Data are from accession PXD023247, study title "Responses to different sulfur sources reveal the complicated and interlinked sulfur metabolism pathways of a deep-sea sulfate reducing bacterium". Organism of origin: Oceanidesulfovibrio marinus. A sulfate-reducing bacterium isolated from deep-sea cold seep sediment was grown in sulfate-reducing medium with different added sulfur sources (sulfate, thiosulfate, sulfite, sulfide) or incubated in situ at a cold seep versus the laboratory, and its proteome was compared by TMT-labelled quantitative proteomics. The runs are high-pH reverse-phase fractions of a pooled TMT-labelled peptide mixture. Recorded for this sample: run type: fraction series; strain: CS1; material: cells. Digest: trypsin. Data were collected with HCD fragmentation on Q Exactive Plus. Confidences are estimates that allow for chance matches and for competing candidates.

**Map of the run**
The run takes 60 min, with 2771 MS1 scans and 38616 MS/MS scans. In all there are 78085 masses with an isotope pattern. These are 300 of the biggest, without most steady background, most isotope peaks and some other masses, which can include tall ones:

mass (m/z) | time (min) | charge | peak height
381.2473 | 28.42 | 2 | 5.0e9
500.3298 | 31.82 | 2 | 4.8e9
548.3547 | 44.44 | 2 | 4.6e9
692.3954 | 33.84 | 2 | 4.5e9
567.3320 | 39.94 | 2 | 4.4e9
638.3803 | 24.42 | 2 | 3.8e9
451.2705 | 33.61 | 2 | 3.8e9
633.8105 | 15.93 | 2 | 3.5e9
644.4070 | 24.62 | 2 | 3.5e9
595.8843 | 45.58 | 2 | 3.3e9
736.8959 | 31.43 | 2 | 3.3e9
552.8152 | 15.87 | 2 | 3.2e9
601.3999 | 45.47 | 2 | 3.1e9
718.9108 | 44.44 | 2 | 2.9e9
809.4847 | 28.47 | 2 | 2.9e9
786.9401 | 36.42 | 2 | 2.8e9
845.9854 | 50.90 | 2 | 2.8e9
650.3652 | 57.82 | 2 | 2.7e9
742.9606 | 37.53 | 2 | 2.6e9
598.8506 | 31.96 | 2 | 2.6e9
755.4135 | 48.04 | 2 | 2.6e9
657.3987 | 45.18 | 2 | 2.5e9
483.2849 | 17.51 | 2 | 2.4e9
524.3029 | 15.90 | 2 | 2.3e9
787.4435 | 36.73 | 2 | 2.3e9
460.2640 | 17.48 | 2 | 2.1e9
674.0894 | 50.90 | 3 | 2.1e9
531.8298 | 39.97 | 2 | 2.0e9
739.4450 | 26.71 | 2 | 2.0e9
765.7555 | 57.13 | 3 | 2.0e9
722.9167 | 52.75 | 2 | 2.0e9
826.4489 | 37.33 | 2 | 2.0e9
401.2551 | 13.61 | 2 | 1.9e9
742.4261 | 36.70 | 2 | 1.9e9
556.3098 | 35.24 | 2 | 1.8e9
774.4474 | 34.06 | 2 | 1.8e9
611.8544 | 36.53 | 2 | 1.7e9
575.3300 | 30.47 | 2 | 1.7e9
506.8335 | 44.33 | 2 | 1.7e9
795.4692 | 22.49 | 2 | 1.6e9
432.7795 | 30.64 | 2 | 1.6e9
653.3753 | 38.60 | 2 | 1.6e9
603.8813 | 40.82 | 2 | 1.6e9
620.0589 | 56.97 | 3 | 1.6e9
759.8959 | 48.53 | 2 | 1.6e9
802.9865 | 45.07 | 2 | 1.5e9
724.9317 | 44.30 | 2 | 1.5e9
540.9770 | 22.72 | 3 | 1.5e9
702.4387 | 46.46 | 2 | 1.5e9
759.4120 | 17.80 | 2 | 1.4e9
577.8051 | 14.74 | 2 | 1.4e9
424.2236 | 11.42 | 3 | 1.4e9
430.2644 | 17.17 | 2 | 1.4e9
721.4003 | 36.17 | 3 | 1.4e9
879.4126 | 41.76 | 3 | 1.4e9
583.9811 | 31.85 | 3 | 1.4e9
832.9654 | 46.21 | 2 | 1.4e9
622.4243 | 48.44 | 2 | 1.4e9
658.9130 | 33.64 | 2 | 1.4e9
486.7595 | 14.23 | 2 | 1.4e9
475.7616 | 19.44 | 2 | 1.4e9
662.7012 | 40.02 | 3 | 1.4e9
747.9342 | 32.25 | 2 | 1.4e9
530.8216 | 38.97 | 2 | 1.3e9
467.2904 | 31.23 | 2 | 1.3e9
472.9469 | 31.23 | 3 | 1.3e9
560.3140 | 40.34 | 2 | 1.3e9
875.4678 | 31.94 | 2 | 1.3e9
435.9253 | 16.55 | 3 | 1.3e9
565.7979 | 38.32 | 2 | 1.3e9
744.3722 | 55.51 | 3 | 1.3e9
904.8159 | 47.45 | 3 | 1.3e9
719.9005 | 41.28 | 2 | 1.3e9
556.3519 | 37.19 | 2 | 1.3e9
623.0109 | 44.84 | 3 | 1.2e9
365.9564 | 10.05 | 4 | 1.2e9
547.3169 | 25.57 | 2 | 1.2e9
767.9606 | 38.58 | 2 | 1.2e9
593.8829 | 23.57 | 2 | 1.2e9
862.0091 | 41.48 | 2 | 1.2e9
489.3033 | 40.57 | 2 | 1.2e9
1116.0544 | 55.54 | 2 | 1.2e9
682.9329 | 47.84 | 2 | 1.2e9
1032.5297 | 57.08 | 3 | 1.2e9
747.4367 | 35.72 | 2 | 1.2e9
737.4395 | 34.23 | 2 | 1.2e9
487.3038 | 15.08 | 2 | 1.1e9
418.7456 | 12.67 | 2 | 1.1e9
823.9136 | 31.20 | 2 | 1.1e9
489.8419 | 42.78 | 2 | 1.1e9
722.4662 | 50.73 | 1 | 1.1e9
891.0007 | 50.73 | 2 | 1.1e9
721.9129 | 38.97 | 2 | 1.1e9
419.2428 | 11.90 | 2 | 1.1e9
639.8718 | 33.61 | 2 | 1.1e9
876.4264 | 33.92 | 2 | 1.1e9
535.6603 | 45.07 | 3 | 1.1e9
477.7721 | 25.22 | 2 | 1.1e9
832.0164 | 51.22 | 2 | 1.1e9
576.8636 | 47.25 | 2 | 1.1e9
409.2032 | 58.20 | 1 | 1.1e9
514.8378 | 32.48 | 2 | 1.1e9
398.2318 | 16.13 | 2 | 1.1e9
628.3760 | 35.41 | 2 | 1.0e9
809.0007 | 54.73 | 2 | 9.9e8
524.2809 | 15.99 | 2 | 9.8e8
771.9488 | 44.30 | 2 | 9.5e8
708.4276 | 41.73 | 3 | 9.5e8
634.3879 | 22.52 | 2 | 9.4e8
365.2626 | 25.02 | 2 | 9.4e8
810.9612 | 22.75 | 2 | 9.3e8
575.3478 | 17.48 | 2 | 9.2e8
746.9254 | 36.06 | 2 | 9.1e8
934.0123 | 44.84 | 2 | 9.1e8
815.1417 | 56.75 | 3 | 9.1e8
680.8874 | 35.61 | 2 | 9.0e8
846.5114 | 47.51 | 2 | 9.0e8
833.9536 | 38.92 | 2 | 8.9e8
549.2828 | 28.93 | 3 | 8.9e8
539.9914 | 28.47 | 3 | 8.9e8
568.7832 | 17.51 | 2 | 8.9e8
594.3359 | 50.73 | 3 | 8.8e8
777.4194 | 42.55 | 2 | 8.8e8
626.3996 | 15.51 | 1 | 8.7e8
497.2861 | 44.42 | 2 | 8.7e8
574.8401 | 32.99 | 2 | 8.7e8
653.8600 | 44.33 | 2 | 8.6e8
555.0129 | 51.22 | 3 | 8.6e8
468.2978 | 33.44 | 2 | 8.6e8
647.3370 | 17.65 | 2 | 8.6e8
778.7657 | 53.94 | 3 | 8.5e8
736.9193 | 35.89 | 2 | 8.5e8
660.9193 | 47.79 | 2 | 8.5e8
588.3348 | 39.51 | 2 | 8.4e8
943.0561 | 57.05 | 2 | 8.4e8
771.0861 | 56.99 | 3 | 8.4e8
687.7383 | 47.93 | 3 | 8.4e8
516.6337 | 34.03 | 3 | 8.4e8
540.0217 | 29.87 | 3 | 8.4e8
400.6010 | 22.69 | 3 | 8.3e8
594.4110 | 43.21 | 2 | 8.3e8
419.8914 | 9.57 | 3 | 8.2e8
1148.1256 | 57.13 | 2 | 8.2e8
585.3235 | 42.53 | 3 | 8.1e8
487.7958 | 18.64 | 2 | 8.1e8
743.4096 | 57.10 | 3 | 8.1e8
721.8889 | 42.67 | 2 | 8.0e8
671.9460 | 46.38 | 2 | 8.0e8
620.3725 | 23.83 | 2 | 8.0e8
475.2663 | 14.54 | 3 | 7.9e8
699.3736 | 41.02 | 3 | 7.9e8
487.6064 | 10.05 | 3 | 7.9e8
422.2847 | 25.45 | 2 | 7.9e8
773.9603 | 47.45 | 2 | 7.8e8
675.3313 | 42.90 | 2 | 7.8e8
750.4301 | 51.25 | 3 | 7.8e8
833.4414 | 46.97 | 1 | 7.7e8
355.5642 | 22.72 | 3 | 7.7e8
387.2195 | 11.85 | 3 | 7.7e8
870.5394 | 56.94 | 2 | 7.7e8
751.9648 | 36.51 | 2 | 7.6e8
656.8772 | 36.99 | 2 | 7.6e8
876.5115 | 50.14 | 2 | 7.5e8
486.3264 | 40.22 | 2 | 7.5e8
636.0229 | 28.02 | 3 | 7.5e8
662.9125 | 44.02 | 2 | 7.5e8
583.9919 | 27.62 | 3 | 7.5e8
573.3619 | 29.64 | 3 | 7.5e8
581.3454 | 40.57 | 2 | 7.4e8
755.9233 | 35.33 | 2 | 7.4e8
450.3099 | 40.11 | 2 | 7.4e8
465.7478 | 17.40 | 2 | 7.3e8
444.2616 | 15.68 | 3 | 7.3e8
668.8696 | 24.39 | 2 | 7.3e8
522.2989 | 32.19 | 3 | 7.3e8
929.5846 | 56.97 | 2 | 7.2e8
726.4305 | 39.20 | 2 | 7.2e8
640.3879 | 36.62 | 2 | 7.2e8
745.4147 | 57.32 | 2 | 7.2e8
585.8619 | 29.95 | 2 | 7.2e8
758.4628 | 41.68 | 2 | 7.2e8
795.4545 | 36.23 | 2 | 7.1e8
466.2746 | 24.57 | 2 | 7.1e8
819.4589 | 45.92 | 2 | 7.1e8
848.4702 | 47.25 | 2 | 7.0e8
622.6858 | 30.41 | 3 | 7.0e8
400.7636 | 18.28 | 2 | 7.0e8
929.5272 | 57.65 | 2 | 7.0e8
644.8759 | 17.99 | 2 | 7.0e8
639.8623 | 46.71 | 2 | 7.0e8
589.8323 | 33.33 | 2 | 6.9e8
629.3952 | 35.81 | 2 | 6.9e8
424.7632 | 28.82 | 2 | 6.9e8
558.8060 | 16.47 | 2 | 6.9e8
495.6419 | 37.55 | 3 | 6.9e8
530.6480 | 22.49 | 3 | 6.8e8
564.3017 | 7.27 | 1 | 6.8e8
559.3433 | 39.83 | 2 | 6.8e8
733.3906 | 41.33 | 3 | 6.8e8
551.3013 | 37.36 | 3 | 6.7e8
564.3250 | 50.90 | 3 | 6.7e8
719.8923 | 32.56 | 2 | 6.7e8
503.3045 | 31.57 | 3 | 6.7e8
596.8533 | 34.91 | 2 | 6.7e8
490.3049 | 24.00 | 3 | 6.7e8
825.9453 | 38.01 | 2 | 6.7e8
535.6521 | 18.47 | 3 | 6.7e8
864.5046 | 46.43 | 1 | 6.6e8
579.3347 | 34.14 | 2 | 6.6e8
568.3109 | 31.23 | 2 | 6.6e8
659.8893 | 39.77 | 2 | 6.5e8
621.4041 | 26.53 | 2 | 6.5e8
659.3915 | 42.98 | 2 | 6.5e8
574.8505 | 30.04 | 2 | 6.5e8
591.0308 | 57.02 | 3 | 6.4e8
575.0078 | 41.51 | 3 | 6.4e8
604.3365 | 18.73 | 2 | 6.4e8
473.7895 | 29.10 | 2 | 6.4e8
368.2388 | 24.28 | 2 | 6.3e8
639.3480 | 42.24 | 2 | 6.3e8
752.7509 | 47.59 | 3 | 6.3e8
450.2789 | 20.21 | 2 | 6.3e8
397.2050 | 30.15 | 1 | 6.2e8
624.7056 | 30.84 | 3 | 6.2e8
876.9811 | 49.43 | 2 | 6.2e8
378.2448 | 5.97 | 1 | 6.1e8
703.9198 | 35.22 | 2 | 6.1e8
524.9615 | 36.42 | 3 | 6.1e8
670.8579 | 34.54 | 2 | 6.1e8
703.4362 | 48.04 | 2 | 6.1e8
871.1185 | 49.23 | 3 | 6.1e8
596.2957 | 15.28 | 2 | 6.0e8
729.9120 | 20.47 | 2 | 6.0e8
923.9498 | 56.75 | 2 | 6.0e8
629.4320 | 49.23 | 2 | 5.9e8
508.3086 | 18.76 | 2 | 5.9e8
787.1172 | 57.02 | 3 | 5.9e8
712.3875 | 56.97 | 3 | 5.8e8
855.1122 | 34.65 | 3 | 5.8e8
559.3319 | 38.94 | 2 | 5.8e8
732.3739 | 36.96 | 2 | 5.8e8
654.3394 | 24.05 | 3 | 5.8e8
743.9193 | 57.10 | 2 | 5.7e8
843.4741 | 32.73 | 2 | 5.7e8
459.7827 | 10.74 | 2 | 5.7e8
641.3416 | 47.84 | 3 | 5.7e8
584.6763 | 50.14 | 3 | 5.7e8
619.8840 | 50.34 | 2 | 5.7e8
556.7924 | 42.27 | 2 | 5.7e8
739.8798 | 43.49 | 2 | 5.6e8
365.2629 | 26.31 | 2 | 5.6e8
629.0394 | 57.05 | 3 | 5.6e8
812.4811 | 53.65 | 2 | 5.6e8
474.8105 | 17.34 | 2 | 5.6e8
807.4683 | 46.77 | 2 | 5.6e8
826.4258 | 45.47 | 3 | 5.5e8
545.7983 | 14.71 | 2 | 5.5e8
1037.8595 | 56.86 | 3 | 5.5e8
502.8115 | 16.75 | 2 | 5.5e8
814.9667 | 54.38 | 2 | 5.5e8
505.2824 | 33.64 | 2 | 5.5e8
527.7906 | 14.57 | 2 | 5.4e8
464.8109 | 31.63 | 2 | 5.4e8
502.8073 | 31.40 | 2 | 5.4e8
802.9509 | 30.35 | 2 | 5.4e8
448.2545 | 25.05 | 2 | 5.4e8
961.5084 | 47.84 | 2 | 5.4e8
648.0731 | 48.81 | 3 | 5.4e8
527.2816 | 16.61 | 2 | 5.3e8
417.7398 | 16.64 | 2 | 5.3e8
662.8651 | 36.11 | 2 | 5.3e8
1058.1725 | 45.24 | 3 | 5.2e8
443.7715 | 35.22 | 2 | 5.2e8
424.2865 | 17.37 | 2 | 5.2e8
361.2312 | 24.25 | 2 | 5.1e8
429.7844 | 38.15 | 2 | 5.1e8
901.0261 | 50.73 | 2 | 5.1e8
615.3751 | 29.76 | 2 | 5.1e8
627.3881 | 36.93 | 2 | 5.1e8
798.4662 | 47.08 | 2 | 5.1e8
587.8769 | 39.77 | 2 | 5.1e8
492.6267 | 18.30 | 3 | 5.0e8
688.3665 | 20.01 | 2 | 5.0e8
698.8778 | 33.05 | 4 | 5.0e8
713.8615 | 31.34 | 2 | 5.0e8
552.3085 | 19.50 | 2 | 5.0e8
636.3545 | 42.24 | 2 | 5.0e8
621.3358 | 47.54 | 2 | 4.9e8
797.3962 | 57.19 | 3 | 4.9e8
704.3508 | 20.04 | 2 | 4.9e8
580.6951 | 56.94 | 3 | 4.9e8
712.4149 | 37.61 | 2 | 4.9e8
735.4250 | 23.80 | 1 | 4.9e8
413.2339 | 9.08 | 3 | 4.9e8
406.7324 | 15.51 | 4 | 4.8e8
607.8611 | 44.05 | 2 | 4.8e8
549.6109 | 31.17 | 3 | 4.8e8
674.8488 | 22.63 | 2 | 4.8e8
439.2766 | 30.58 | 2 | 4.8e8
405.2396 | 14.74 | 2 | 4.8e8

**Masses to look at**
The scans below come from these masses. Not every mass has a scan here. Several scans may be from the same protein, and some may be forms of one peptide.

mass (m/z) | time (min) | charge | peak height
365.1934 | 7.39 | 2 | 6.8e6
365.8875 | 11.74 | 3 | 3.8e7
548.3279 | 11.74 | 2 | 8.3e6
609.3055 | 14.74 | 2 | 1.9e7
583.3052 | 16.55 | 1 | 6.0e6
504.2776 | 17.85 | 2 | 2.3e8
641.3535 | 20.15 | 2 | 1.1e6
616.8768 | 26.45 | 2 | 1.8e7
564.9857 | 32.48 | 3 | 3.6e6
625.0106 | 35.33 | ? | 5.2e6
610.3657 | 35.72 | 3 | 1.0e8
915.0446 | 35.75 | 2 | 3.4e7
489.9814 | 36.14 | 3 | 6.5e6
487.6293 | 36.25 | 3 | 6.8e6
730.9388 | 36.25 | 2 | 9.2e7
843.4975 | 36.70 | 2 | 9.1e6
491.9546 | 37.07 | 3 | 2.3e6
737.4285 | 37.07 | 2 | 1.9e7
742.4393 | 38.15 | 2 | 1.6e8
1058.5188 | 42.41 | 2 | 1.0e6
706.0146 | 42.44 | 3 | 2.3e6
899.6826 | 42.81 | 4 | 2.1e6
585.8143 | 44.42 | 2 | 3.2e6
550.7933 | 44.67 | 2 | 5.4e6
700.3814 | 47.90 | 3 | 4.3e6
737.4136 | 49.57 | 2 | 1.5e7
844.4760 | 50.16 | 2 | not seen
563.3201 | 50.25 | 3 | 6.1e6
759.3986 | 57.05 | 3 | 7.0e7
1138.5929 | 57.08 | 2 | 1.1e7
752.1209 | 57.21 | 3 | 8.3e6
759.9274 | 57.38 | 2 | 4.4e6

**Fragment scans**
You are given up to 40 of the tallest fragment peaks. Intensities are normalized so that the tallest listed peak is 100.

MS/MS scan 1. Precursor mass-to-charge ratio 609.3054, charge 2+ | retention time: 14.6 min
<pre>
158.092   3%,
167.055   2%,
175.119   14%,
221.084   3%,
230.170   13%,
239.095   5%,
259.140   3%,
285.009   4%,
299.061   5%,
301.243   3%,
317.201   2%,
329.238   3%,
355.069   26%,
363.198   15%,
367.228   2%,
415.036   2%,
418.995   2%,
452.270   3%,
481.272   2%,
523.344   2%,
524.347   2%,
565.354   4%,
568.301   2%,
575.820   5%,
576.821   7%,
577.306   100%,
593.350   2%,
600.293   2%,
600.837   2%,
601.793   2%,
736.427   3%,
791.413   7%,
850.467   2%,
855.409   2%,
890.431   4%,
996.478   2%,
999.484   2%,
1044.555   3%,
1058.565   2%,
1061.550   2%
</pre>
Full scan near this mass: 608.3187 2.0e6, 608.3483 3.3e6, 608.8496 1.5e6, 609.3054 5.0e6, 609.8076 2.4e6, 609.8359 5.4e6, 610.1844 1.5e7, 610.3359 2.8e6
Assigned peaks: 175.119 (y1); 363.198 (y3); 317.201 (b1); 593.350 (b3); 855.409 (b5); 158.092 (y1-17); 259.140 (y2-17); 791.413 (b5-64); 452.270 (a2); 565.354 (a3); 577.306 (precursor-64^2); 600.293 (precursor-18^2); 230.170 (tag ion)
ID: (+229.16)-SYIM(+15.99)DSTR - 0.99

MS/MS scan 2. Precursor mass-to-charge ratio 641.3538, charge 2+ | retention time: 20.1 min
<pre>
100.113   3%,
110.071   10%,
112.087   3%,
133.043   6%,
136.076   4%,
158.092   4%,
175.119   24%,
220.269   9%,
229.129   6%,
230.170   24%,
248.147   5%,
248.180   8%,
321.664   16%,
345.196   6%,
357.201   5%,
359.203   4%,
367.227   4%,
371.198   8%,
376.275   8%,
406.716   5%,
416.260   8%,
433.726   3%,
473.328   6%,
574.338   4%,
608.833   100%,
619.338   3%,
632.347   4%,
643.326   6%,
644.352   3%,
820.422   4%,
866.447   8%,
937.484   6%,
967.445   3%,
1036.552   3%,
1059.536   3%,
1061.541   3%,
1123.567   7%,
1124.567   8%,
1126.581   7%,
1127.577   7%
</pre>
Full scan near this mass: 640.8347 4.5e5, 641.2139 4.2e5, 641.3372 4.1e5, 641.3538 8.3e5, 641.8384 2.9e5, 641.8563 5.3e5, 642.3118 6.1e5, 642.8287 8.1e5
Assigned peaks: 175.119 (y1); 416.260 (y4); 574.338 (b4); 866.447 (b6); 937.484 (b7); 1036.552 (b8); 158.092 (y1-17); 229.129 (y2-17); 632.347 (precursor-18^2); 112.087 (imm(R-17)); 136.076 (imm(Y)); 230.170 (tag ion)
ID: (+229.16)-GSVTYEAVAR - 0.99

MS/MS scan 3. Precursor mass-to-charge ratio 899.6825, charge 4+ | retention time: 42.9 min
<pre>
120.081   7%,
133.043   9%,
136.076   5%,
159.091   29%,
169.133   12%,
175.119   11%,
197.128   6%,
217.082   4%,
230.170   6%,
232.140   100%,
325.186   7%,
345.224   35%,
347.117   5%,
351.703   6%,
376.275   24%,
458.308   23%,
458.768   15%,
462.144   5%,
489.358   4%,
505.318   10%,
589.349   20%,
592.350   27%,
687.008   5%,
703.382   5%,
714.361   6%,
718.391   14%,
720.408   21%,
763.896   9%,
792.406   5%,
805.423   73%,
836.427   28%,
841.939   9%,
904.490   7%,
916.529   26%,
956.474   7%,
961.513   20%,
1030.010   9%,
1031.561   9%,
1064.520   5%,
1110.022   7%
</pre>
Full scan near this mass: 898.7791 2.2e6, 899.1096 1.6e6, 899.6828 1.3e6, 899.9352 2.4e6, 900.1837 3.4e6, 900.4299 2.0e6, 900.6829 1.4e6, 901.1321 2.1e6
Assigned peaks: 376.275 (y1); 505.318 (y2); 592.350 (y3); 720.408 (y4); 916.529 (y6); 458.768 (y6^2); 1031.561 (y7); 714.361 (b12^2); 763.896 (b13^2); 792.406 (b14^2); 841.939 (b15^2); 956.474 (b17^2); 1030.010 (b18^2); 1110.022 (b19^2); 703.382 (y4-17); 351.703 (y4-18^2); 325.186 (internal PVQ); 462.144 (internal WC(+57.02)D); 120.081 (imm(F)); 133.043 (imm(C(cam))); 159.091 (imm(W)); 230.170 (tag ion)
ID: (+229.16)-NAVATGATIDHM(+15.99)VGVDNFC(+57.02)WC(+57.02)DPVQSEK(+229.16) - 0.90

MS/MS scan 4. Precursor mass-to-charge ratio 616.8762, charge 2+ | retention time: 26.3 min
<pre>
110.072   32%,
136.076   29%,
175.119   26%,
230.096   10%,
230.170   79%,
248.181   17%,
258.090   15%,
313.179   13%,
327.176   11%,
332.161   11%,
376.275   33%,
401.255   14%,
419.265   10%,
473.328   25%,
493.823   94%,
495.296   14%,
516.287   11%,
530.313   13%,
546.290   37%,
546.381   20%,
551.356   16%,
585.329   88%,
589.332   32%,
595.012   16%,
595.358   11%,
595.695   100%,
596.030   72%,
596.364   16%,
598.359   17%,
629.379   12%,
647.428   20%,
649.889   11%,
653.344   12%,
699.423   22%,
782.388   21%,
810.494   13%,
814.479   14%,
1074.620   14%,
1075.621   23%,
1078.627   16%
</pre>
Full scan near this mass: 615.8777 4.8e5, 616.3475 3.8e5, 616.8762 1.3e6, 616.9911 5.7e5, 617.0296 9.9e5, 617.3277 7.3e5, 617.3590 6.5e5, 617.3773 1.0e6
Assigned peaks: 530.313 (b4); 629.379 (b5); 493.823 (b6^2); 230.170 (tag ion)
ID: (+229.16)-GGSVVK(+229.16)PM - 0.35

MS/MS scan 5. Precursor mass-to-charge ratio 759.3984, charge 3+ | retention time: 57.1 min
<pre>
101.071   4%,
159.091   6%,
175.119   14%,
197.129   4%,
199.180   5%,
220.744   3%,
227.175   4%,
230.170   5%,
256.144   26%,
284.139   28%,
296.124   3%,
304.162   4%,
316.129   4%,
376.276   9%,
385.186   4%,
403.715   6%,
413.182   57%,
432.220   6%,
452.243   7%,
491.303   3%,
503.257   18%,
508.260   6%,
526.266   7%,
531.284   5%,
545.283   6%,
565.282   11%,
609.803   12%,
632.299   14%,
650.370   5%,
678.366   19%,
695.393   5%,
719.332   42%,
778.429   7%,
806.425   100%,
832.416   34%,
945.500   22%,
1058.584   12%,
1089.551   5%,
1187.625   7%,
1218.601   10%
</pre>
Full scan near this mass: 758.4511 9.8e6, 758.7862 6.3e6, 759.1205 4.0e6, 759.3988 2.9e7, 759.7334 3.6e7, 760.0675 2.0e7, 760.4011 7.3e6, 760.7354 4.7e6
Assigned peaks: 175.119 (y1); 304.162 (y2); 432.220 (y3); 503.257 (y4); 632.299 (y5); 719.332 (y6); 832.416 (y7); 945.500 (y8); 1058.584 (y9); 1187.625 (y10); 508.260 (b2); 565.282 (b3); 678.366 (b4); 806.425 (b5); 1089.551 (b7); 1218.601 (b8); 650.370 (a4); 778.429 (a5); 199.180 (internal IL-28); 227.175 (internal IL); 256.144 (internal PW-28); 284.139 (internal PW); 316.129 (internal WE); 413.182 (internal PWE); 526.266 (internal PWEI); 101.071 (imm(Q)); 159.091 (imm(W)); 230.170 (tag ion)
ID: (+229.16)-YDGLQPWEILLSEAQER - 0.99

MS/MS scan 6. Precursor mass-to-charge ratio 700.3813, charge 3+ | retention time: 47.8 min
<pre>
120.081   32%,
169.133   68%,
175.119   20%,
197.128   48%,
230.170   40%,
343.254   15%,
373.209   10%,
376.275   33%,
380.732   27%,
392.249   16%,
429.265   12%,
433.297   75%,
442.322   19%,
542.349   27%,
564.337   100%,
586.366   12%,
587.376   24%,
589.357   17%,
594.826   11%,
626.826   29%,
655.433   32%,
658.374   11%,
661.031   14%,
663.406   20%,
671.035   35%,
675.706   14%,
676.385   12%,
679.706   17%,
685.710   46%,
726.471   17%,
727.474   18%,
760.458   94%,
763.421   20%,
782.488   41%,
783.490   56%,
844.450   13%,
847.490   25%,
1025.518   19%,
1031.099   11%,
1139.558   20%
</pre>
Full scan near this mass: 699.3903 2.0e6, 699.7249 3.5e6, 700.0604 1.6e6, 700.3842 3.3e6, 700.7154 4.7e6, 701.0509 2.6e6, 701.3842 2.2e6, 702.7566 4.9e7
Assigned peaks: 376.275 (y1); 433.297 (y2); 564.337 (y3); 663.406 (y4); 760.458 (y5); 380.732 (y5^2); 847.490 (y6); 343.254 (b1); 442.322 (b2); 589.357 (b3); 676.385 (b4); 763.421 (b5); 1025.518 (b7); 1139.558 (b8); 658.374 (b4-18); 169.133 (internal PV-28); 197.128 (internal PV); 120.081 (imm(F)); 230.170 (tag ion)
ID: (+229.16)-IVM(+15.99)SSFDNLSPVMGK(+229.16) - 0.99
Probably co-isolated: (+229.16)-QALLAGDDTAEPVLNALR/3 at m/z 699.39, with 175.119 (y1); 429.265 (b2); 542.349 (b3); 586.366 (y5); 655.433 (b4); 726.471 (b5); 782.488 (y7); 783.490 (b6)

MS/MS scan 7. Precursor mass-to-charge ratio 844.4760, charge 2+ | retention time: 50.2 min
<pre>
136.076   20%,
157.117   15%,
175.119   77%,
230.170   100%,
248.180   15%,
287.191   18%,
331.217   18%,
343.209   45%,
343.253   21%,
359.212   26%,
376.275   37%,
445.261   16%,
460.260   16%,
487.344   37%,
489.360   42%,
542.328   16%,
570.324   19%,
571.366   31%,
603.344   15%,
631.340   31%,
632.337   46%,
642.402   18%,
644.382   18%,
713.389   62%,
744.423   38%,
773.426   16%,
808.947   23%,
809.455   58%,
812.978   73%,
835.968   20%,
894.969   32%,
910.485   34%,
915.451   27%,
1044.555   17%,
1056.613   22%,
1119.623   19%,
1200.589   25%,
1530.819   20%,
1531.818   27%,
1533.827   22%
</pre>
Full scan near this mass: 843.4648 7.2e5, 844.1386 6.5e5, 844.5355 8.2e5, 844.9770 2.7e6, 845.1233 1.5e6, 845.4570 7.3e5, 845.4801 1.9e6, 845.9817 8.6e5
Assigned peaks: 175.119 (y1); 632.337 (y5); 359.212 (b1); 460.260 (b2); 644.382 (b4); 1056.613 (b8); 331.217 (a1); 835.968 (precursor-17^2); 230.170 (tag ion)
ID: (+229.16)-ETIALALDLTQDR - 0.90

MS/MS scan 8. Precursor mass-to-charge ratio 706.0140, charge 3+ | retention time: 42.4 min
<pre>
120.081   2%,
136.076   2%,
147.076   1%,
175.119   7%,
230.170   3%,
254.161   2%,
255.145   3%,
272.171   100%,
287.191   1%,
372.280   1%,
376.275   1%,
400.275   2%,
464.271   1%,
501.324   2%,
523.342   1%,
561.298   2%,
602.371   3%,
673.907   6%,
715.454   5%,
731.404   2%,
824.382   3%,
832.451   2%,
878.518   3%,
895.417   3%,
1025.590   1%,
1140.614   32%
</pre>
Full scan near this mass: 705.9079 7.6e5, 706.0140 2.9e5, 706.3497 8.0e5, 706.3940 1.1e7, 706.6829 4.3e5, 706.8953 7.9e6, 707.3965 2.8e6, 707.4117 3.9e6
Assigned peaks: 175.119 (y1); 561.298 (y5); 731.404 (y7); 832.451 (y8); 464.271 (b2); 824.382 (b5); 895.417 (b6); 136.076 (imm(Y)); 230.170 (tag ion)
ID: (+229.16)-AYMNDALEM(+15.99)TGLGDTIR - 0.90

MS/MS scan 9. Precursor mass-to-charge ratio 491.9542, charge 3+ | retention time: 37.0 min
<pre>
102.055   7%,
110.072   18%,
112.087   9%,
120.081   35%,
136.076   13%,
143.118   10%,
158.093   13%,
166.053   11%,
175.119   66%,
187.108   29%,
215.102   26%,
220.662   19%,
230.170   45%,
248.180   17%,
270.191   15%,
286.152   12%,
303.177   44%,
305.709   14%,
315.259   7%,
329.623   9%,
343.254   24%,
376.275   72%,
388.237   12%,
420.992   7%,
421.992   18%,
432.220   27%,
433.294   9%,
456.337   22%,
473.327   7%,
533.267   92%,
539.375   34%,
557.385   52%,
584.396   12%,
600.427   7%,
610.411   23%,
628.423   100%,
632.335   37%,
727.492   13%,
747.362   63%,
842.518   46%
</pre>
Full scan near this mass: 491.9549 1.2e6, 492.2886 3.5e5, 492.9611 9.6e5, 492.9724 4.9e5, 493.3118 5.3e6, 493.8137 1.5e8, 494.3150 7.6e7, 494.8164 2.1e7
Assigned peaks: 175.119 (y1); 303.177 (y2); 432.220 (y3); 533.267 (y4); 632.335 (y5); 747.362 (y6); 343.254 (b1); 456.337 (b2); 557.385 (b3); 628.423 (b4); 727.492 (b5); 842.518 (b6); 158.093 (y1-17); 286.152 (y2-17); 539.375 (b3-18); 610.411 (b4-18); 315.259 (a1); 600.427 (a4); 187.108 (internal VD-28); 215.102 (internal VD); 102.055 (imm(E)); 112.087 (imm(R-17)); 230.170 (tag ion)
ID: (+229.16)-LITAVDVTEQR - 0.99

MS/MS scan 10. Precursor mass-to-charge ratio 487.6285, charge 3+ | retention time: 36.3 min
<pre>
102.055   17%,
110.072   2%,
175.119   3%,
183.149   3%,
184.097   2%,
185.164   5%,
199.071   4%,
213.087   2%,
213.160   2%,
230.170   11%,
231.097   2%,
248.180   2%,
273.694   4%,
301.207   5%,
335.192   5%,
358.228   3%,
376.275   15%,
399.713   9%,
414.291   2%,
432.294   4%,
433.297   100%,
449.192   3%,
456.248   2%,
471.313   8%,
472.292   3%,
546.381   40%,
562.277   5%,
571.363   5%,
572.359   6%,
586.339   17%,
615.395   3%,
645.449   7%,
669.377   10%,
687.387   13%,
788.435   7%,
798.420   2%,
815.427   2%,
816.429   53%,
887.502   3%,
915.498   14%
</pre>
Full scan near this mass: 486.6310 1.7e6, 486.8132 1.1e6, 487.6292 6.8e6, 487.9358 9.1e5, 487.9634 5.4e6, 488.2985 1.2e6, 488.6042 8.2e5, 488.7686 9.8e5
Assigned peaks: 376.275 (y1); 433.297 (y2); 546.381 (y3); 273.694 (y3^2); 645.449 (y4); 301.207 (b1); 358.228 (b2); 471.313 (b3); 586.339 (b4); 687.387 (b5); 816.429 (b6); 915.498 (b7); 669.377 (b5-18); 798.420 (b6-18); 788.435 (a6); 887.502 (a7); 185.164 (internal VL-28); 213.087 (internal TE-18); 213.160 (internal VL); 231.097 (internal TE); 102.055 (imm(E)); 230.170 (tag ion)
ID: (+229.16)-AGLDTEVLGK(+229.16) - 0.99

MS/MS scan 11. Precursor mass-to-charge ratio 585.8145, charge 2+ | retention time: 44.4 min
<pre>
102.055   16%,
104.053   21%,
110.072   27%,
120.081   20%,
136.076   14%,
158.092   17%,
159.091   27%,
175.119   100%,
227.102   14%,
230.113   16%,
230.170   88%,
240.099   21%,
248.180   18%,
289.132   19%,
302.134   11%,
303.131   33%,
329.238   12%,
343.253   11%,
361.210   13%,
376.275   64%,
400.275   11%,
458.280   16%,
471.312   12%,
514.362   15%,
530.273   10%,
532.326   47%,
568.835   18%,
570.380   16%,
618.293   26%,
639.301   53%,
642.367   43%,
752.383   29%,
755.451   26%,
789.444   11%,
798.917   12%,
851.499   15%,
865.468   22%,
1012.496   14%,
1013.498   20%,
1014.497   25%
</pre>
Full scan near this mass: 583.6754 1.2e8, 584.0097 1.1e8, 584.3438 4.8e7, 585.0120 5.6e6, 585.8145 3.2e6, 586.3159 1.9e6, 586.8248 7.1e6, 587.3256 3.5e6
Assigned peaks: 175.119 (y1); 532.326 (y4); 361.210 (b1); 639.301 (b3); 752.383 (b4); 865.468 (b5); 158.092 (y1-17); 289.132 (y2-17); 104.053 (imm(M)); 136.076 (imm(Y)); 230.170 (tag ion)
ID: (+229.16)-MYDLLMR - 0.98

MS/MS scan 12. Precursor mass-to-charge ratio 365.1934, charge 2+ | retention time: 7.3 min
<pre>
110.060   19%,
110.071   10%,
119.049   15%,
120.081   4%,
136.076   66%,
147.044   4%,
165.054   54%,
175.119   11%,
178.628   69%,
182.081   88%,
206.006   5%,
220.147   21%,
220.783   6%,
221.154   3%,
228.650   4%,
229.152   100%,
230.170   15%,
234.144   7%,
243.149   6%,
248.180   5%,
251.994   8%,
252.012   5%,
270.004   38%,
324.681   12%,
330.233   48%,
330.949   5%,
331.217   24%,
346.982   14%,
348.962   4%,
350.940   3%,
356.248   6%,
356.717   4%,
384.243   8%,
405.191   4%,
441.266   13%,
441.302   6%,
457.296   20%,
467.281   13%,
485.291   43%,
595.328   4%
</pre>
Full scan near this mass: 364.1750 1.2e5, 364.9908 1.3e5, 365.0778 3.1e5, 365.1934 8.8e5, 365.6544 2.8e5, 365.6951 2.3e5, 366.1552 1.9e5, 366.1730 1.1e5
Assigned peaks: none made
ID: not identified

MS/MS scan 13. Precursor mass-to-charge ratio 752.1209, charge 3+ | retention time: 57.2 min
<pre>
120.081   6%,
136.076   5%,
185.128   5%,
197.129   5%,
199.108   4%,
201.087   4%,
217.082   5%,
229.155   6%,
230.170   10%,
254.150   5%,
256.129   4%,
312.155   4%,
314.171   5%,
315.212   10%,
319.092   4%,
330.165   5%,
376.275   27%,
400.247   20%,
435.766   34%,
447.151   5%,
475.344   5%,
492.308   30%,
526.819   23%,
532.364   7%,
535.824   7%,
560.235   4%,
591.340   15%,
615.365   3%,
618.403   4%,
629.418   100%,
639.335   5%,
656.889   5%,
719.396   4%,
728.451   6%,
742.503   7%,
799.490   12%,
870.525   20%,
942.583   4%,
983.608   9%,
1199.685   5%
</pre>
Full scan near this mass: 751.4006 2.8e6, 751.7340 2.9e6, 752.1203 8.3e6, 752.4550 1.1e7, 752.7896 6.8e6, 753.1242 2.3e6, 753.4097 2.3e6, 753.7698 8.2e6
Assigned peaks: 376.275 (y1); 475.344 (y2); 532.364 (y3); 629.418 (y4); 315.212 (y4^2); 742.503 (y5); 942.583 (y7); 615.365 (b4); 728.451 (b5); 799.490 (b6); 870.525 (b7); 983.608 (b8); 1199.685 (b10); 185.128 (internal LA); 201.087 (internal AE); 217.082 (internal SE); 254.150 (internal PGV); 312.155 (internal LSE-18); 314.171 (internal ELA); 330.165 (internal LSE); 230.170 (tag ion)
ID: (+229.16)-LNASLAALSELAELPGVK(+229.16) - 0.99

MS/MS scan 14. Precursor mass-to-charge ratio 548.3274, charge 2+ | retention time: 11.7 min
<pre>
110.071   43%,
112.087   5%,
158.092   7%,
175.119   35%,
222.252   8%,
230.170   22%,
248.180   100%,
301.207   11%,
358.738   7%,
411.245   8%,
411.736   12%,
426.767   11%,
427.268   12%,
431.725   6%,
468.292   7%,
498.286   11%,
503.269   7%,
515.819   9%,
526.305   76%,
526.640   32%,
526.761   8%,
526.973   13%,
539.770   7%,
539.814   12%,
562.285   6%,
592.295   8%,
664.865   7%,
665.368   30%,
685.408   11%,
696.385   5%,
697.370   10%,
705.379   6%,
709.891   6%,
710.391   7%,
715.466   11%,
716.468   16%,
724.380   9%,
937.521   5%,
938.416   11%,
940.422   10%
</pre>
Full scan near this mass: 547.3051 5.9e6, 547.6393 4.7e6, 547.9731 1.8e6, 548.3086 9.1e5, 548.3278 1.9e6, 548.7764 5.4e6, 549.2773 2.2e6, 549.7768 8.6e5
Assigned peaks: 175.119 (y1); 411.245 (y3); 301.207 (b1); 685.408 (b5); 411.736 (b6^2); 158.092 (y1-17); 539.814 (precursor-17^2); 110.071 (imm(H)); 112.087 (imm(R-17)); 230.170 (tag ion)
ID: (+229.16)-AVGVEHVR - 0.99

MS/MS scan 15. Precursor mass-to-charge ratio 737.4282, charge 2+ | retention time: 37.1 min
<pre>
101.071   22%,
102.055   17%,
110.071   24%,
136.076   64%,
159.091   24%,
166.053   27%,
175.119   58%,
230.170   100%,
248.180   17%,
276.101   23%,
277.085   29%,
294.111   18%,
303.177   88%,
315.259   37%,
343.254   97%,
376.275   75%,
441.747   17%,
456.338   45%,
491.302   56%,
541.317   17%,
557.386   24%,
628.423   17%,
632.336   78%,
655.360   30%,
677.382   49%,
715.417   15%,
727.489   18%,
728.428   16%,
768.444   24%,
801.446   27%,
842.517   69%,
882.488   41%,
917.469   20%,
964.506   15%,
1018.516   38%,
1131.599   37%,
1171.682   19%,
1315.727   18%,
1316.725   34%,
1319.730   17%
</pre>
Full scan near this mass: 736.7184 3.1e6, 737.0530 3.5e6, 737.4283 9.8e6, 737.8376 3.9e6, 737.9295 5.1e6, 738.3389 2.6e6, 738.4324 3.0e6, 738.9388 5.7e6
Same neutral mass as scan 9, in a different charge state and at about the same time. Shared peaks include that scan's b2, b3, b4, b5, b6, y1, y2 and y5.
Assigned peaks: 175.119 (y1); 303.177 (y2); 632.336 (y5); 917.469 (y8); 1018.516 (y9); 1131.599 (y10); 343.254 (b1); 456.338 (b2); 557.386 (b3); 628.423 (b4); 727.489 (b5); 842.517 (b6); 1171.682 (b9); 315.259 (a1); 728.428 (precursor-18^2); 101.071 (imm(Q)); 102.055 (imm(E)); 230.170 (tag ion)
ID: (+229.16)-LITAVDVTEQR - 0.99

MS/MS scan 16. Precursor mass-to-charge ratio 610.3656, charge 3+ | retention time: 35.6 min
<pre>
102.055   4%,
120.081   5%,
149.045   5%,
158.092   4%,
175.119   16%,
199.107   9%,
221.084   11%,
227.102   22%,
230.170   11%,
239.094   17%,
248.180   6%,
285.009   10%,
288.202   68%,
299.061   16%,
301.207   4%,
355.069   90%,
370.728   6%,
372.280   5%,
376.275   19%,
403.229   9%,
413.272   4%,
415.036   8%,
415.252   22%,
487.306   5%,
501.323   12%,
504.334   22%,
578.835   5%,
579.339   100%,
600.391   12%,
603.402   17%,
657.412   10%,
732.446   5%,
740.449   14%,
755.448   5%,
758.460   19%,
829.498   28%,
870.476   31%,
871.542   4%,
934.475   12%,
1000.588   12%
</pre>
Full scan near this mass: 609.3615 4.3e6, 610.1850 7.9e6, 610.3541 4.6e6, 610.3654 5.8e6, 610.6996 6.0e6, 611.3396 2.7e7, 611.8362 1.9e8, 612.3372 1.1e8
Assigned peaks: 376.275 (y1); 504.334 (y2); 603.402 (y3); 732.446 (y4); 829.498 (y5); 415.252 (y5^2); 501.323 (b3); 600.391 (b4); 657.412 (b5); 758.460 (b6); 871.542 (b7); 1000.588 (b8); 487.306 (y2-17); 740.449 (b6-18); 102.055 (imm(E)); 230.170 (tag ion)
ID: (+229.16)-TVAVGTIEPEVQK(+229.16) - 0.99

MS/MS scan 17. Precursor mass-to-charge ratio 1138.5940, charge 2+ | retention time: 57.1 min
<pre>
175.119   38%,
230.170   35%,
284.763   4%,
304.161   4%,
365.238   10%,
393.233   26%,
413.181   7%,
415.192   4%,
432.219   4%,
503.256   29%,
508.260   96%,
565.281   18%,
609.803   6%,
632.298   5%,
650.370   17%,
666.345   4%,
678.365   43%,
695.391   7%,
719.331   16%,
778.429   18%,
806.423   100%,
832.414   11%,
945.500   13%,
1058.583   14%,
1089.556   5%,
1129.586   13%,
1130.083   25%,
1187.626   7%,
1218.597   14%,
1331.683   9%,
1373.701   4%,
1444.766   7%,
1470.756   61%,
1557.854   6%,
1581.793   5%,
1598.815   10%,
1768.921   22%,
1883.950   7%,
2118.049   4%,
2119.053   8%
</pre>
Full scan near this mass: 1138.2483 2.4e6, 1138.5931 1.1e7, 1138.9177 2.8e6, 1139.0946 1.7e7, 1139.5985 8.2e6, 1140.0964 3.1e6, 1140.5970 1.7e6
The same neutral mass as scan 5, in a different charge state and at about the same time. The peaks in common include scan 5's y3, y4, y5, y6, y7, y8, y9 and y10.
Assigned peaks: 175.119 (y1); 304.161 (y2); 432.219 (y3); 503.256 (y4); 632.298 (y5); 719.331 (y6); 832.414 (y7); 945.500 (y8); 1058.583 (y9); 1187.626 (y10); 1373.701 (y11); 1470.756 (y12); 1598.815 (y13); 1768.921 (y15); 1883.950 (y16); 393.233 (b1); 508.260 (b2); 565.281 (b3); 678.365 (b4); 806.423 (b5); 1089.556 (b7); 1218.597 (b8); 1331.683 (b9); 1444.766 (b10); 1557.854 (b11); 415.192 (y3-17); 1581.793 (y13-17); 365.238 (a1); 650.370 (a4); 778.429 (a5); 1129.586 (precursor-18^2); 1130.083 (precursor-17^2); 413.181 (internal PWE); 230.170 (tag ion)
ID: (+229.16)-YDGLQPWEILLSEAQER - 0.99

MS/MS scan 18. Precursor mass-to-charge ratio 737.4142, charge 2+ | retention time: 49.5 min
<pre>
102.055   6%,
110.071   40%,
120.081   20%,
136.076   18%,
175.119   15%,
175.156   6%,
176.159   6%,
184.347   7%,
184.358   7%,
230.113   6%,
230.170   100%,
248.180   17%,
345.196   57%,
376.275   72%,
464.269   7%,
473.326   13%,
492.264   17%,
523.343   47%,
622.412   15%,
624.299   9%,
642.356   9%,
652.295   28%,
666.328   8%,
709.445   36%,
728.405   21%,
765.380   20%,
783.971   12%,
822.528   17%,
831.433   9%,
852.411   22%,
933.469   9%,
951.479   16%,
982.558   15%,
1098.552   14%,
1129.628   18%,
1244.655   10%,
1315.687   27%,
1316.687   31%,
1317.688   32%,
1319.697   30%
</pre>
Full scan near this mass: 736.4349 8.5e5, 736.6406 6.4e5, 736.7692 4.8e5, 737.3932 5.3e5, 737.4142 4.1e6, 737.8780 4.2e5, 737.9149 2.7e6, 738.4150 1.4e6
Assigned peaks: 376.275 (y1); 523.343 (y2); 622.412 (y3); 709.445 (y4); 822.528 (y5); 982.558 (y6); 1129.628 (y7); 345.196 (b1); 492.264 (b2); 652.295 (b3); 765.380 (b4); 852.411 (b5); 951.479 (b6); 1098.552 (b7); 933.469 (b6-18); 464.269 (a2); 624.299 (a3); 728.405 (precursor-18^2); 120.081 (imm(F)); 230.170 (tag ion)
ID: (+229.16)-DFC(+57.02)LSVFK(+229.16) - 0.99

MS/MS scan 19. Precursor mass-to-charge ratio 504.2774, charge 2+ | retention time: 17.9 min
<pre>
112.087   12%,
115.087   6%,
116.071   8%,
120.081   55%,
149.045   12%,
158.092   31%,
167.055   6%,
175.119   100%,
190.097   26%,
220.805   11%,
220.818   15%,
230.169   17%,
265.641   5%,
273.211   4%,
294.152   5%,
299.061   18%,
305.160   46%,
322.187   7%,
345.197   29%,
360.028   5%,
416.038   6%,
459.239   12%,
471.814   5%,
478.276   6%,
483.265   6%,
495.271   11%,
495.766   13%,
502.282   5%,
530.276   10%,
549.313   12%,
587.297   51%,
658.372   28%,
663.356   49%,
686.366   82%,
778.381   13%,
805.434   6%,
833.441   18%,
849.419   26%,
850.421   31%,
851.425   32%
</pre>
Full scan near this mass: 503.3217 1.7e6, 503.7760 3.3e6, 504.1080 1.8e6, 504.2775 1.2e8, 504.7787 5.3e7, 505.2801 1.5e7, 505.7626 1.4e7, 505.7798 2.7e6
Assigned peaks: 175.119 (y1); 322.187 (y2); 478.276 (y4); 549.313 (y5); 663.356 (y6); 345.197 (b1); 459.239 (b2); 530.276 (b3); 587.297 (b4); 686.366 (b5); 833.441 (b6); 158.092 (y1-17); 305.160 (y2-17); 502.282 (a3); 658.372 (a5); 805.434 (a6); 495.271 (precursor-18^2); 495.766 (precursor-17^2); 112.087 (imm(R-17)); 120.081 (imm(F)); 230.169 (tag ion)
ID: (+229.16)-DNAGVFR - 0.99

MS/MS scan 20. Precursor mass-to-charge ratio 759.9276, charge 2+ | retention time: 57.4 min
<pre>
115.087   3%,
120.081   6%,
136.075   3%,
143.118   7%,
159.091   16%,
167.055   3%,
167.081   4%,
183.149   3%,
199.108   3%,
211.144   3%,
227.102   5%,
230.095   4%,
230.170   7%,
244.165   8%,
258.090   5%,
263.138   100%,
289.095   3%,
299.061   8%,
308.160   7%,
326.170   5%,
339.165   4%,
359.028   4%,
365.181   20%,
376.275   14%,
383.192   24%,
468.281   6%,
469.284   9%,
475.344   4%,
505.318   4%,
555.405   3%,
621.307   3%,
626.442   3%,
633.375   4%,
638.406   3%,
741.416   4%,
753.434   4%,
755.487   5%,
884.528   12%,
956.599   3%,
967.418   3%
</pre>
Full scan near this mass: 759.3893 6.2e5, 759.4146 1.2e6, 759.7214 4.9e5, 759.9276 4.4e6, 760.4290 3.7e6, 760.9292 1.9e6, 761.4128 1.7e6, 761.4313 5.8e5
Assigned peaks: 555.405 (b3); 626.442 (b4); 755.487 (b5); 884.528 (b6); 120.081 (imm(F)); 230.170 (tag ion)
ID: (+229.16)-VLIAEEPC(+57.02)VLF - 0.70

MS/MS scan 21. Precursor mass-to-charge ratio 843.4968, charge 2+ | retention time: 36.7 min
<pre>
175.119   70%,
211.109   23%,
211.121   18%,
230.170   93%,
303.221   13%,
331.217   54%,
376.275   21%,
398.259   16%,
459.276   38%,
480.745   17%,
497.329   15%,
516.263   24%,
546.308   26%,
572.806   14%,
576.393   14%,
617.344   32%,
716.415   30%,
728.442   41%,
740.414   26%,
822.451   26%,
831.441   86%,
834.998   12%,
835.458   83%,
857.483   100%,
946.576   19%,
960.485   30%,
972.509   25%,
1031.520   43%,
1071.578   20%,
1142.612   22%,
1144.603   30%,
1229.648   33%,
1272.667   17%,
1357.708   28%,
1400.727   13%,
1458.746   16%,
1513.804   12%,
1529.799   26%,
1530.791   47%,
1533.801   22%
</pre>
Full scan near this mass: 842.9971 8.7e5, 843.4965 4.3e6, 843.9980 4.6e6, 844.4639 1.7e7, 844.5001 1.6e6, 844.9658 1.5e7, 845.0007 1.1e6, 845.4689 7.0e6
Assigned peaks: 376.275 (y1); 576.393 (y3); 946.576 (y7); 398.259 (b2); 497.329 (b3); 740.414 (b5); 230.170 (tag ion)
ID: (+229.16)-PAVQDAGLESLK(+229.16) - 0.75

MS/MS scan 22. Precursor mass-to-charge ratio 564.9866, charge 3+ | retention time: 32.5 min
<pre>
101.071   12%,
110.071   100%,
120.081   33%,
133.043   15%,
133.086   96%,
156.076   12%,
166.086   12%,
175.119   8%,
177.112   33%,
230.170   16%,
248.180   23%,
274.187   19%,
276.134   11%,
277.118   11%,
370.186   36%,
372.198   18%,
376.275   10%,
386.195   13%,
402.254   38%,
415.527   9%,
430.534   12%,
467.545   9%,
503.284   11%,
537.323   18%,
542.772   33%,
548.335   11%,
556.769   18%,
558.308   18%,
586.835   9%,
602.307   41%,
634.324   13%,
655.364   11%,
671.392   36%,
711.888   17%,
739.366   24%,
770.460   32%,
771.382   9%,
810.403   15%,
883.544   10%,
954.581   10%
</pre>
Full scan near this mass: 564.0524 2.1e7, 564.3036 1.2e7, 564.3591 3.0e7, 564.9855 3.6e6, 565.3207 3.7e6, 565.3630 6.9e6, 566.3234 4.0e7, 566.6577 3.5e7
Assigned peaks: 175.119 (y1); 602.307 (y5); 739.366 (y6); 370.186 (y6^2); 810.403 (y7); 558.308 (b3); 671.392 (b4); 770.460 (b5); 883.544 (b6); 954.581 (b7); 537.323 (b8-18^2); 101.071 (imm(Q)); 110.071 (imm(H)); 133.043 (imm(C(cam))); 230.170 (tag ion)
ID: (+229.16)-QEALVLAHGIC(+57.02)PR - 0.99

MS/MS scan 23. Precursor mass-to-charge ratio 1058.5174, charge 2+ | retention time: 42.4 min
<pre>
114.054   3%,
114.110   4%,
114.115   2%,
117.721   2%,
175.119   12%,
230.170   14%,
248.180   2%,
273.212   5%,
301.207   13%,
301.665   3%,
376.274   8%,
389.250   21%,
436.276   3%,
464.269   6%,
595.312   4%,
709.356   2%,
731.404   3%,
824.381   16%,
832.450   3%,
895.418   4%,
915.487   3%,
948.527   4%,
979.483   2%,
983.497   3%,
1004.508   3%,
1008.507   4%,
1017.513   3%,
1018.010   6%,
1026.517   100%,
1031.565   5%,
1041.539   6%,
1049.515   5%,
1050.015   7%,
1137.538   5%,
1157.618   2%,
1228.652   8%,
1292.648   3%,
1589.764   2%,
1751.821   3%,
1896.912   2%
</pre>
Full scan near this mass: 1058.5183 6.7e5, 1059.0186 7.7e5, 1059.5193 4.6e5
The same neutral mass as scan 8, at another charge and at about the same time. Shared peaks include scan 8's b2, b5, b6, y1, y7 and y8.
Assigned peaks: 175.119 (y1); 389.250 (y3); 731.404 (y7); 832.450 (y8); 979.483 (y9); 1292.648 (y12); 301.207 (b1); 464.269 (b2); 595.312 (b3); 709.356 (b4); 824.381 (b5); 895.418 (b6); 1008.507 (b7); 1137.538 (b8); 915.487 (y9-64); 1157.618 (y11-64); 1228.652 (y12-64); 1751.821 (y16-64); 273.212 (a1); 436.276 (a2); 1026.517 (precursor-64^2); 1049.515 (precursor-18^2); 230.170 (tag ion); 1050.015 (precursor-18^2 M+1)
ID: (+229.16)-AYMNDALEM(+15.99)TGLGDTIR - 0.99

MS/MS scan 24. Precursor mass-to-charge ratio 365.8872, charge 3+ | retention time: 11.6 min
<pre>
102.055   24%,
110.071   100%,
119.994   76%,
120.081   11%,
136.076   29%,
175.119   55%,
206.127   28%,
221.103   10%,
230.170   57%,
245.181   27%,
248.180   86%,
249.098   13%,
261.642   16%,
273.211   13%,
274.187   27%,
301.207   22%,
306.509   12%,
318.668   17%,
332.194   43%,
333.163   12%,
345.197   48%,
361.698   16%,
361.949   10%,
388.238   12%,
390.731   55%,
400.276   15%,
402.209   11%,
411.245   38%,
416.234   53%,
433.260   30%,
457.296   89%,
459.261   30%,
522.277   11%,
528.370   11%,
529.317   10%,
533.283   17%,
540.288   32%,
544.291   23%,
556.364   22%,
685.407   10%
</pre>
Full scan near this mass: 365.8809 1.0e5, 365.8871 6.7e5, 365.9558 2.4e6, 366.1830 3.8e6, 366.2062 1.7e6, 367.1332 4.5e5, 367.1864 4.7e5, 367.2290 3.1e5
The same neutral mass as scan 14, in a different charge state and at about the same time. Shared peaks include scan 14's b1, b5, y1 and y3.
Assigned peaks: 175.119 (y1); 274.187 (y2); 411.245 (y3); 206.127 (y3^2); 540.288 (y4); 301.207 (b1); 400.276 (b2); 457.296 (b3); 556.364 (b4); 685.407 (b5); 522.277 (y4-18); 261.642 (y4-18^2); 273.211 (a1); 528.370 (a4); 102.055 (imm(E)); 110.071 (imm(H)); 230.170 (tag ion)
ID: (+229.16)-AVGVEHVR - 0.99

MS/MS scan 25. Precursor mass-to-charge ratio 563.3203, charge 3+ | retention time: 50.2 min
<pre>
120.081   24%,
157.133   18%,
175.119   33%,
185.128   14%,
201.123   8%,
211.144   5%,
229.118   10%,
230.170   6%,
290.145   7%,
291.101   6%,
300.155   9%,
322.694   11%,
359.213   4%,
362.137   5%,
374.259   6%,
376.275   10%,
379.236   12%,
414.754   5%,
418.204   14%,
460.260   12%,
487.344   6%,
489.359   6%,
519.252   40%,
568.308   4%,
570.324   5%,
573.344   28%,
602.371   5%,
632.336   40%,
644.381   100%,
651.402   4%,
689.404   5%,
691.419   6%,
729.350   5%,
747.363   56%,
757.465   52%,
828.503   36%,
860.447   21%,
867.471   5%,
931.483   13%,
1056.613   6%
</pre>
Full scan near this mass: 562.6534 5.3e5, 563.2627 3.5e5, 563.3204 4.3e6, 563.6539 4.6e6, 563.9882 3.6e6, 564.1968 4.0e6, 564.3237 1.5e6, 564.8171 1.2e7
The same neutral mass as scan 7, in a different charge state and at about the same time. Shared peaks include scan 7's b1, b2, b4, b8, y1 and y5.
Assigned peaks: 175.119 (y1); 290.145 (y2); 418.204 (y3); 519.252 (y4); 632.336 (y5); 747.363 (y6); 860.447 (y7); 931.483 (y8); 359.213 (b1); 460.260 (b2); 573.344 (b3); 644.381 (b4); 757.465 (b5); 828.503 (b6); 1056.613 (b8); 729.350 (y6-18); 157.133 (internal IA-28); 185.128 (internal IA); 201.123 (internal LD-28); 229.118 (internal LD); 300.155 (internal ALD); 230.170 (tag ion)
ID: (+229.16)-ETIALALDLTQDR - 0.99

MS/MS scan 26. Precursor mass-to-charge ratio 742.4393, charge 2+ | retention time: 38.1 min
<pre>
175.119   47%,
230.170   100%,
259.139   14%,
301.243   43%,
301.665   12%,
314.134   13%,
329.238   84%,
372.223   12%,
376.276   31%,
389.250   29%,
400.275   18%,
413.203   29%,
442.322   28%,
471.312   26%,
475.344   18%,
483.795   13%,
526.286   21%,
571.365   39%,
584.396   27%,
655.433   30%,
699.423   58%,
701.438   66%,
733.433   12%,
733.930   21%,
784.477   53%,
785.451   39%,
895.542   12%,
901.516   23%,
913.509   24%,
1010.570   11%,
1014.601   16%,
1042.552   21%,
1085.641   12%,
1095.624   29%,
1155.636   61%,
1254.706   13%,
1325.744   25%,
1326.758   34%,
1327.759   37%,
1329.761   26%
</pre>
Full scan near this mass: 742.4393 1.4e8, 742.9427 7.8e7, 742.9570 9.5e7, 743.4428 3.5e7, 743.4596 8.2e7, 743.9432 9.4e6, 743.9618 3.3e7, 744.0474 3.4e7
Assigned peaks: 175.119 (y1); 389.250 (y3); 785.451 (y7); 913.509 (y8); 1042.552 (y9); 1155.636 (y10); 329.238 (b1); 442.322 (b2); 571.365 (b3); 699.423 (b4); 895.542 (b6); 1095.624 (b8); 259.139 (y2-17); 372.223 (y3-17); 301.243 (a1); 733.433 (precursor-18^2); 733.930 (precursor-17^2); 230.170 (tag ion)
ID: (+229.16)-VLEQPVAELTR - 0.99
Probably co-isolated: (+229.16)-GLALAEPEVK(+229.16)/2 at m/z 742.96, with 376.276 (y1); 400.275 (b2); 471.312 (b3); 475.344 (y2); 584.396 (b4); 655.433 (b5); 701.438 (y4); 784.477 (b6); 901.516 (y6); 1010.570 (b8); 1014.601 (y7); 1085.641 (y8)

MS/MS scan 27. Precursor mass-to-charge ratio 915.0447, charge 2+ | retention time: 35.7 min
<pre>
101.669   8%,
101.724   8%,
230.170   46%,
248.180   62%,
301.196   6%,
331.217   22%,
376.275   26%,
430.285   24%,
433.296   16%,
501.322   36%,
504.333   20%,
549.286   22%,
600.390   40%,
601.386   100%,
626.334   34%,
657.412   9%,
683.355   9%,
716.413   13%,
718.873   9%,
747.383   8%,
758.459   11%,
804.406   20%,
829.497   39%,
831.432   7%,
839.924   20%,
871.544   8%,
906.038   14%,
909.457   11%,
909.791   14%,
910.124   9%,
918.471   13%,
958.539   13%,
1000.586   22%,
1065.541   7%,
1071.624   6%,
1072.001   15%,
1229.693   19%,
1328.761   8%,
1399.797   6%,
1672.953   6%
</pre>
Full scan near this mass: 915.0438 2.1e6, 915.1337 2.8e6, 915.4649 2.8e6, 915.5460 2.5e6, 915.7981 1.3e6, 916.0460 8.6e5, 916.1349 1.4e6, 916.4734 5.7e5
The same neutral mass as scan 16, at another charge and at about the same time. The peaks in common include that scan's b4, b5, b6, b7, b8, y1, y2 and y5.
Assigned peaks: 376.275 (y1); 504.333 (y2); 829.497 (y5); 958.539 (y6); 1071.624 (y7); 1229.693 (y9); 1328.761 (y10); 1399.797 (y11); 331.217 (b1); 430.285 (b2); 501.322 (b3); 600.390 (b4); 657.412 (b5); 758.459 (b6); 871.544 (b7); 1000.586 (b8); 906.038 (precursor-18^2); 230.170 (tag ion)
ID: (+229.16)-TVAVGTIEPEVQK(+229.16) - 0.99

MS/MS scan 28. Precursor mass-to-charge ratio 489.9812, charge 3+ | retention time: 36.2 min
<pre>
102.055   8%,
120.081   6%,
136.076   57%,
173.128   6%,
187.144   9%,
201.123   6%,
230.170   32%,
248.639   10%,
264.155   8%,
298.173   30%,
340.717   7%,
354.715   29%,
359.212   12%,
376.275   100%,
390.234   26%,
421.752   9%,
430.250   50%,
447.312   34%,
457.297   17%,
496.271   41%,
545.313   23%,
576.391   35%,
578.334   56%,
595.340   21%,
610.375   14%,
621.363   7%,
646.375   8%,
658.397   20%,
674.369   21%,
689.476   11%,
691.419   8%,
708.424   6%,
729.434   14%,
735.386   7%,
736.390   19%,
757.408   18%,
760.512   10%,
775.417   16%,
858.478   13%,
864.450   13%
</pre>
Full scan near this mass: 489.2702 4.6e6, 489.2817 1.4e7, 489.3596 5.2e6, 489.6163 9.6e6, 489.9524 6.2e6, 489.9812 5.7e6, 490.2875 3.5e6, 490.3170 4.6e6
Assigned peaks: 376.275 (y1); 576.391 (y3); 689.476 (y4); 760.512 (y5); 359.212 (b1); 496.271 (b2); 248.639 (b2^2); 595.340 (b3); 298.173 (b3^2); 708.424 (b4); 354.715 (b4^2); 390.234 (b5^2); 102.055 (imm(E)); 230.170 (tag ion)
ID: (+229.16)-EHVLALSLK(+229.16) - 0.99
Probably co-isolated: (+229.16)-EAPFTLSDK(+229.16)/3 at m/z 489.28, with 430.250 (b2); 578.334 (y3); 674.369 (b4); 691.419 (y4); 775.417 (b5)

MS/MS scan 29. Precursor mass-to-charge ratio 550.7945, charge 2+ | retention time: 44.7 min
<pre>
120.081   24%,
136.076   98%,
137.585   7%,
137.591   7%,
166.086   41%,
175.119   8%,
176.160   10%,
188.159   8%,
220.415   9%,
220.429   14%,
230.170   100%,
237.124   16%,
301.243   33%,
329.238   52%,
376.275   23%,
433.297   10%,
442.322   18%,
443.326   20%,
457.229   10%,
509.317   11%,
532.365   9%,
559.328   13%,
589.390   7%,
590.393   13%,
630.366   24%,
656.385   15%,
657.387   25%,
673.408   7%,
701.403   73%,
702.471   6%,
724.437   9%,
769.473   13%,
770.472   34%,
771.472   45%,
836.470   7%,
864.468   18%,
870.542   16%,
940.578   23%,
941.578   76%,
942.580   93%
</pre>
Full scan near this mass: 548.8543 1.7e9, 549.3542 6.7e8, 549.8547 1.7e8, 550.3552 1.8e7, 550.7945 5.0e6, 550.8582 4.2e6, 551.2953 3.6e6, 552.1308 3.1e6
Assigned peaks: 166.086 (y1); 237.124 (y2); 559.328 (b3); 630.366 (b4); 701.403 (b5); 864.468 (b6); 673.408 (a5); 836.470 (a6); 120.081 (imm(F)); 136.076 (imm(Y)); 230.170 (tag ion)
ID: (+229.16)-TLDAAYAF - 0.99

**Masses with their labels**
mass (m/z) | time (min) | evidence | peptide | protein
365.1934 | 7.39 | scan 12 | not assigned | -
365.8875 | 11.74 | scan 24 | (+229.16)-AVGVEHVR | iorA
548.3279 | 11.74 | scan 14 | (+229.16)-AVGVEHVR | iorA
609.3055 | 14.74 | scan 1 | (+229.16)-SYIM(+15.99)DSTR | purL
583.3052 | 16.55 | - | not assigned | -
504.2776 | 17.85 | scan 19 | (+229.16)-DNAGVFR | purL
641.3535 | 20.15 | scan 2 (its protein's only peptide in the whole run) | (+229.16)-GSVTYEAVAR | ald (rests on one peptide)
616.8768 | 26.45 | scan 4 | (+229.16)-GGSVVK(+229.16)PM (only a guess) | purL, if the peptide is right
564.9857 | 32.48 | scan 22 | (+229.16)-QEALVLAHGIC(+57.02)PR | purL
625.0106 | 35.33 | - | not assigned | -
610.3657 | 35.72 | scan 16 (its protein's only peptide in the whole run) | (+229.16)-TVAVGTIEPEVQK(+229.16) | map (rests on one peptide)
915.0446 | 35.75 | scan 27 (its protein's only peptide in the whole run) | (+229.16)-TVAVGTIEPEVQK(+229.16) | map (rests on one peptide)
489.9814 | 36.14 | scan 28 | (+229.16)-EHVLALSLK(+229.16) | purL
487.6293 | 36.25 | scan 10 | (+229.16)-AGLDTEVLGK(+229.16) | iorA
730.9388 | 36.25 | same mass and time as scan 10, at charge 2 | (+229.16)-AGLDTEVLGK(+229.16) | iorA
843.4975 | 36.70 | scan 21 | (+229.16)-PAVQDAGLESLK(+229.16) (uncertain) | purL, if the peptide is right
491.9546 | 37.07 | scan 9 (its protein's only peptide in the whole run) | (+229.16)-LITAVDVTEQR | histidine kinase (A0ABX6NH16) (rests on one peptide)
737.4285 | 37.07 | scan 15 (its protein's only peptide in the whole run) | (+229.16)-LITAVDVTEQR | histidine kinase (A0ABX6NH16) (rests on one peptide)
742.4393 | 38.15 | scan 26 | (+229.16)-VLEQPVAELTR | purL
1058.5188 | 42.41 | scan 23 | (+229.16)-AYMNDALEM(+15.99)TGLGDTIR | iorA
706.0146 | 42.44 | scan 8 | (+229.16)-AYMNDALEM(+15.99)TGLGDTIR | iorA
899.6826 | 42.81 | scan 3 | (+229.16)-NAVATGATIDHM(+15.99)VGVDNFC(+57.02)WC(+57.02)DPVQSEK(+229.16) | purL
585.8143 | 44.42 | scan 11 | (+229.16)-MYDLLMR | purL
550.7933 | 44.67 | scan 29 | (+229.16)-TLDAAYAF | Uncharacterized protein (A0ABX6NGD6)
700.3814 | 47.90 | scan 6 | (+229.16)-IVM(+15.99)SSFDNLSPVMGK(+229.16) | Uncharacterized protein (A0ABX6NGD6)
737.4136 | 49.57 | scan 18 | (+229.16)-DFC(+57.02)LSVFK(+229.16) | purL
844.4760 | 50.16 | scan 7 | (+229.16)-ETIALALDLTQDR | purL
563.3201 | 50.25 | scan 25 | (+229.16)-ETIALALDLTQDR | purL
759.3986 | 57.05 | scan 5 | (+229.16)-YDGLQPWEILLSEAQER | purL
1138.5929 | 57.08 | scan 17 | (+229.16)-YDGLQPWEILLSEAQER | purL
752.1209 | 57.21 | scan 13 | (+229.16)-LNASLAALSELAELPGVK(+229.16) | iorA
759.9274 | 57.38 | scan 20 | (+229.16)-VLIAEEPC(+57.02)VLF (uncertain) | iorA, if the peptide is right

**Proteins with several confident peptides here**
- Scans 1, 3, 5, 7, 11, 17, 18, 19, 22, 25, 26 and 28: 10 peptides of Phosphoribosylformylglycinamidine synthase subunit PurL (purL, A0ABX6NF98). These scans cover residues 100-112, 199-207, 278-285, 295-309, 489-495, 538-554, 696-708, 728-755 and 982-992 of its 1000 residues. Scans 4 and 21 may belong here too.
- Scans 6 and 29: 2 peptides of Uncharacterized protein (E8L03_10545, A0ABX6NGD6). These scans cover residues 10-24 and 367-374 of its 387 residues.
- Scans 8, 10, 13, 14, 23 and 24: 4 peptides of Indolepyruvate oxidoreductase subunit IorA (iorA, A0ABX6NCR0). These scans cover residues 260-276, 322-331, 525-532 and 539-556 of its 640 residues. Scan 20 may belong here too.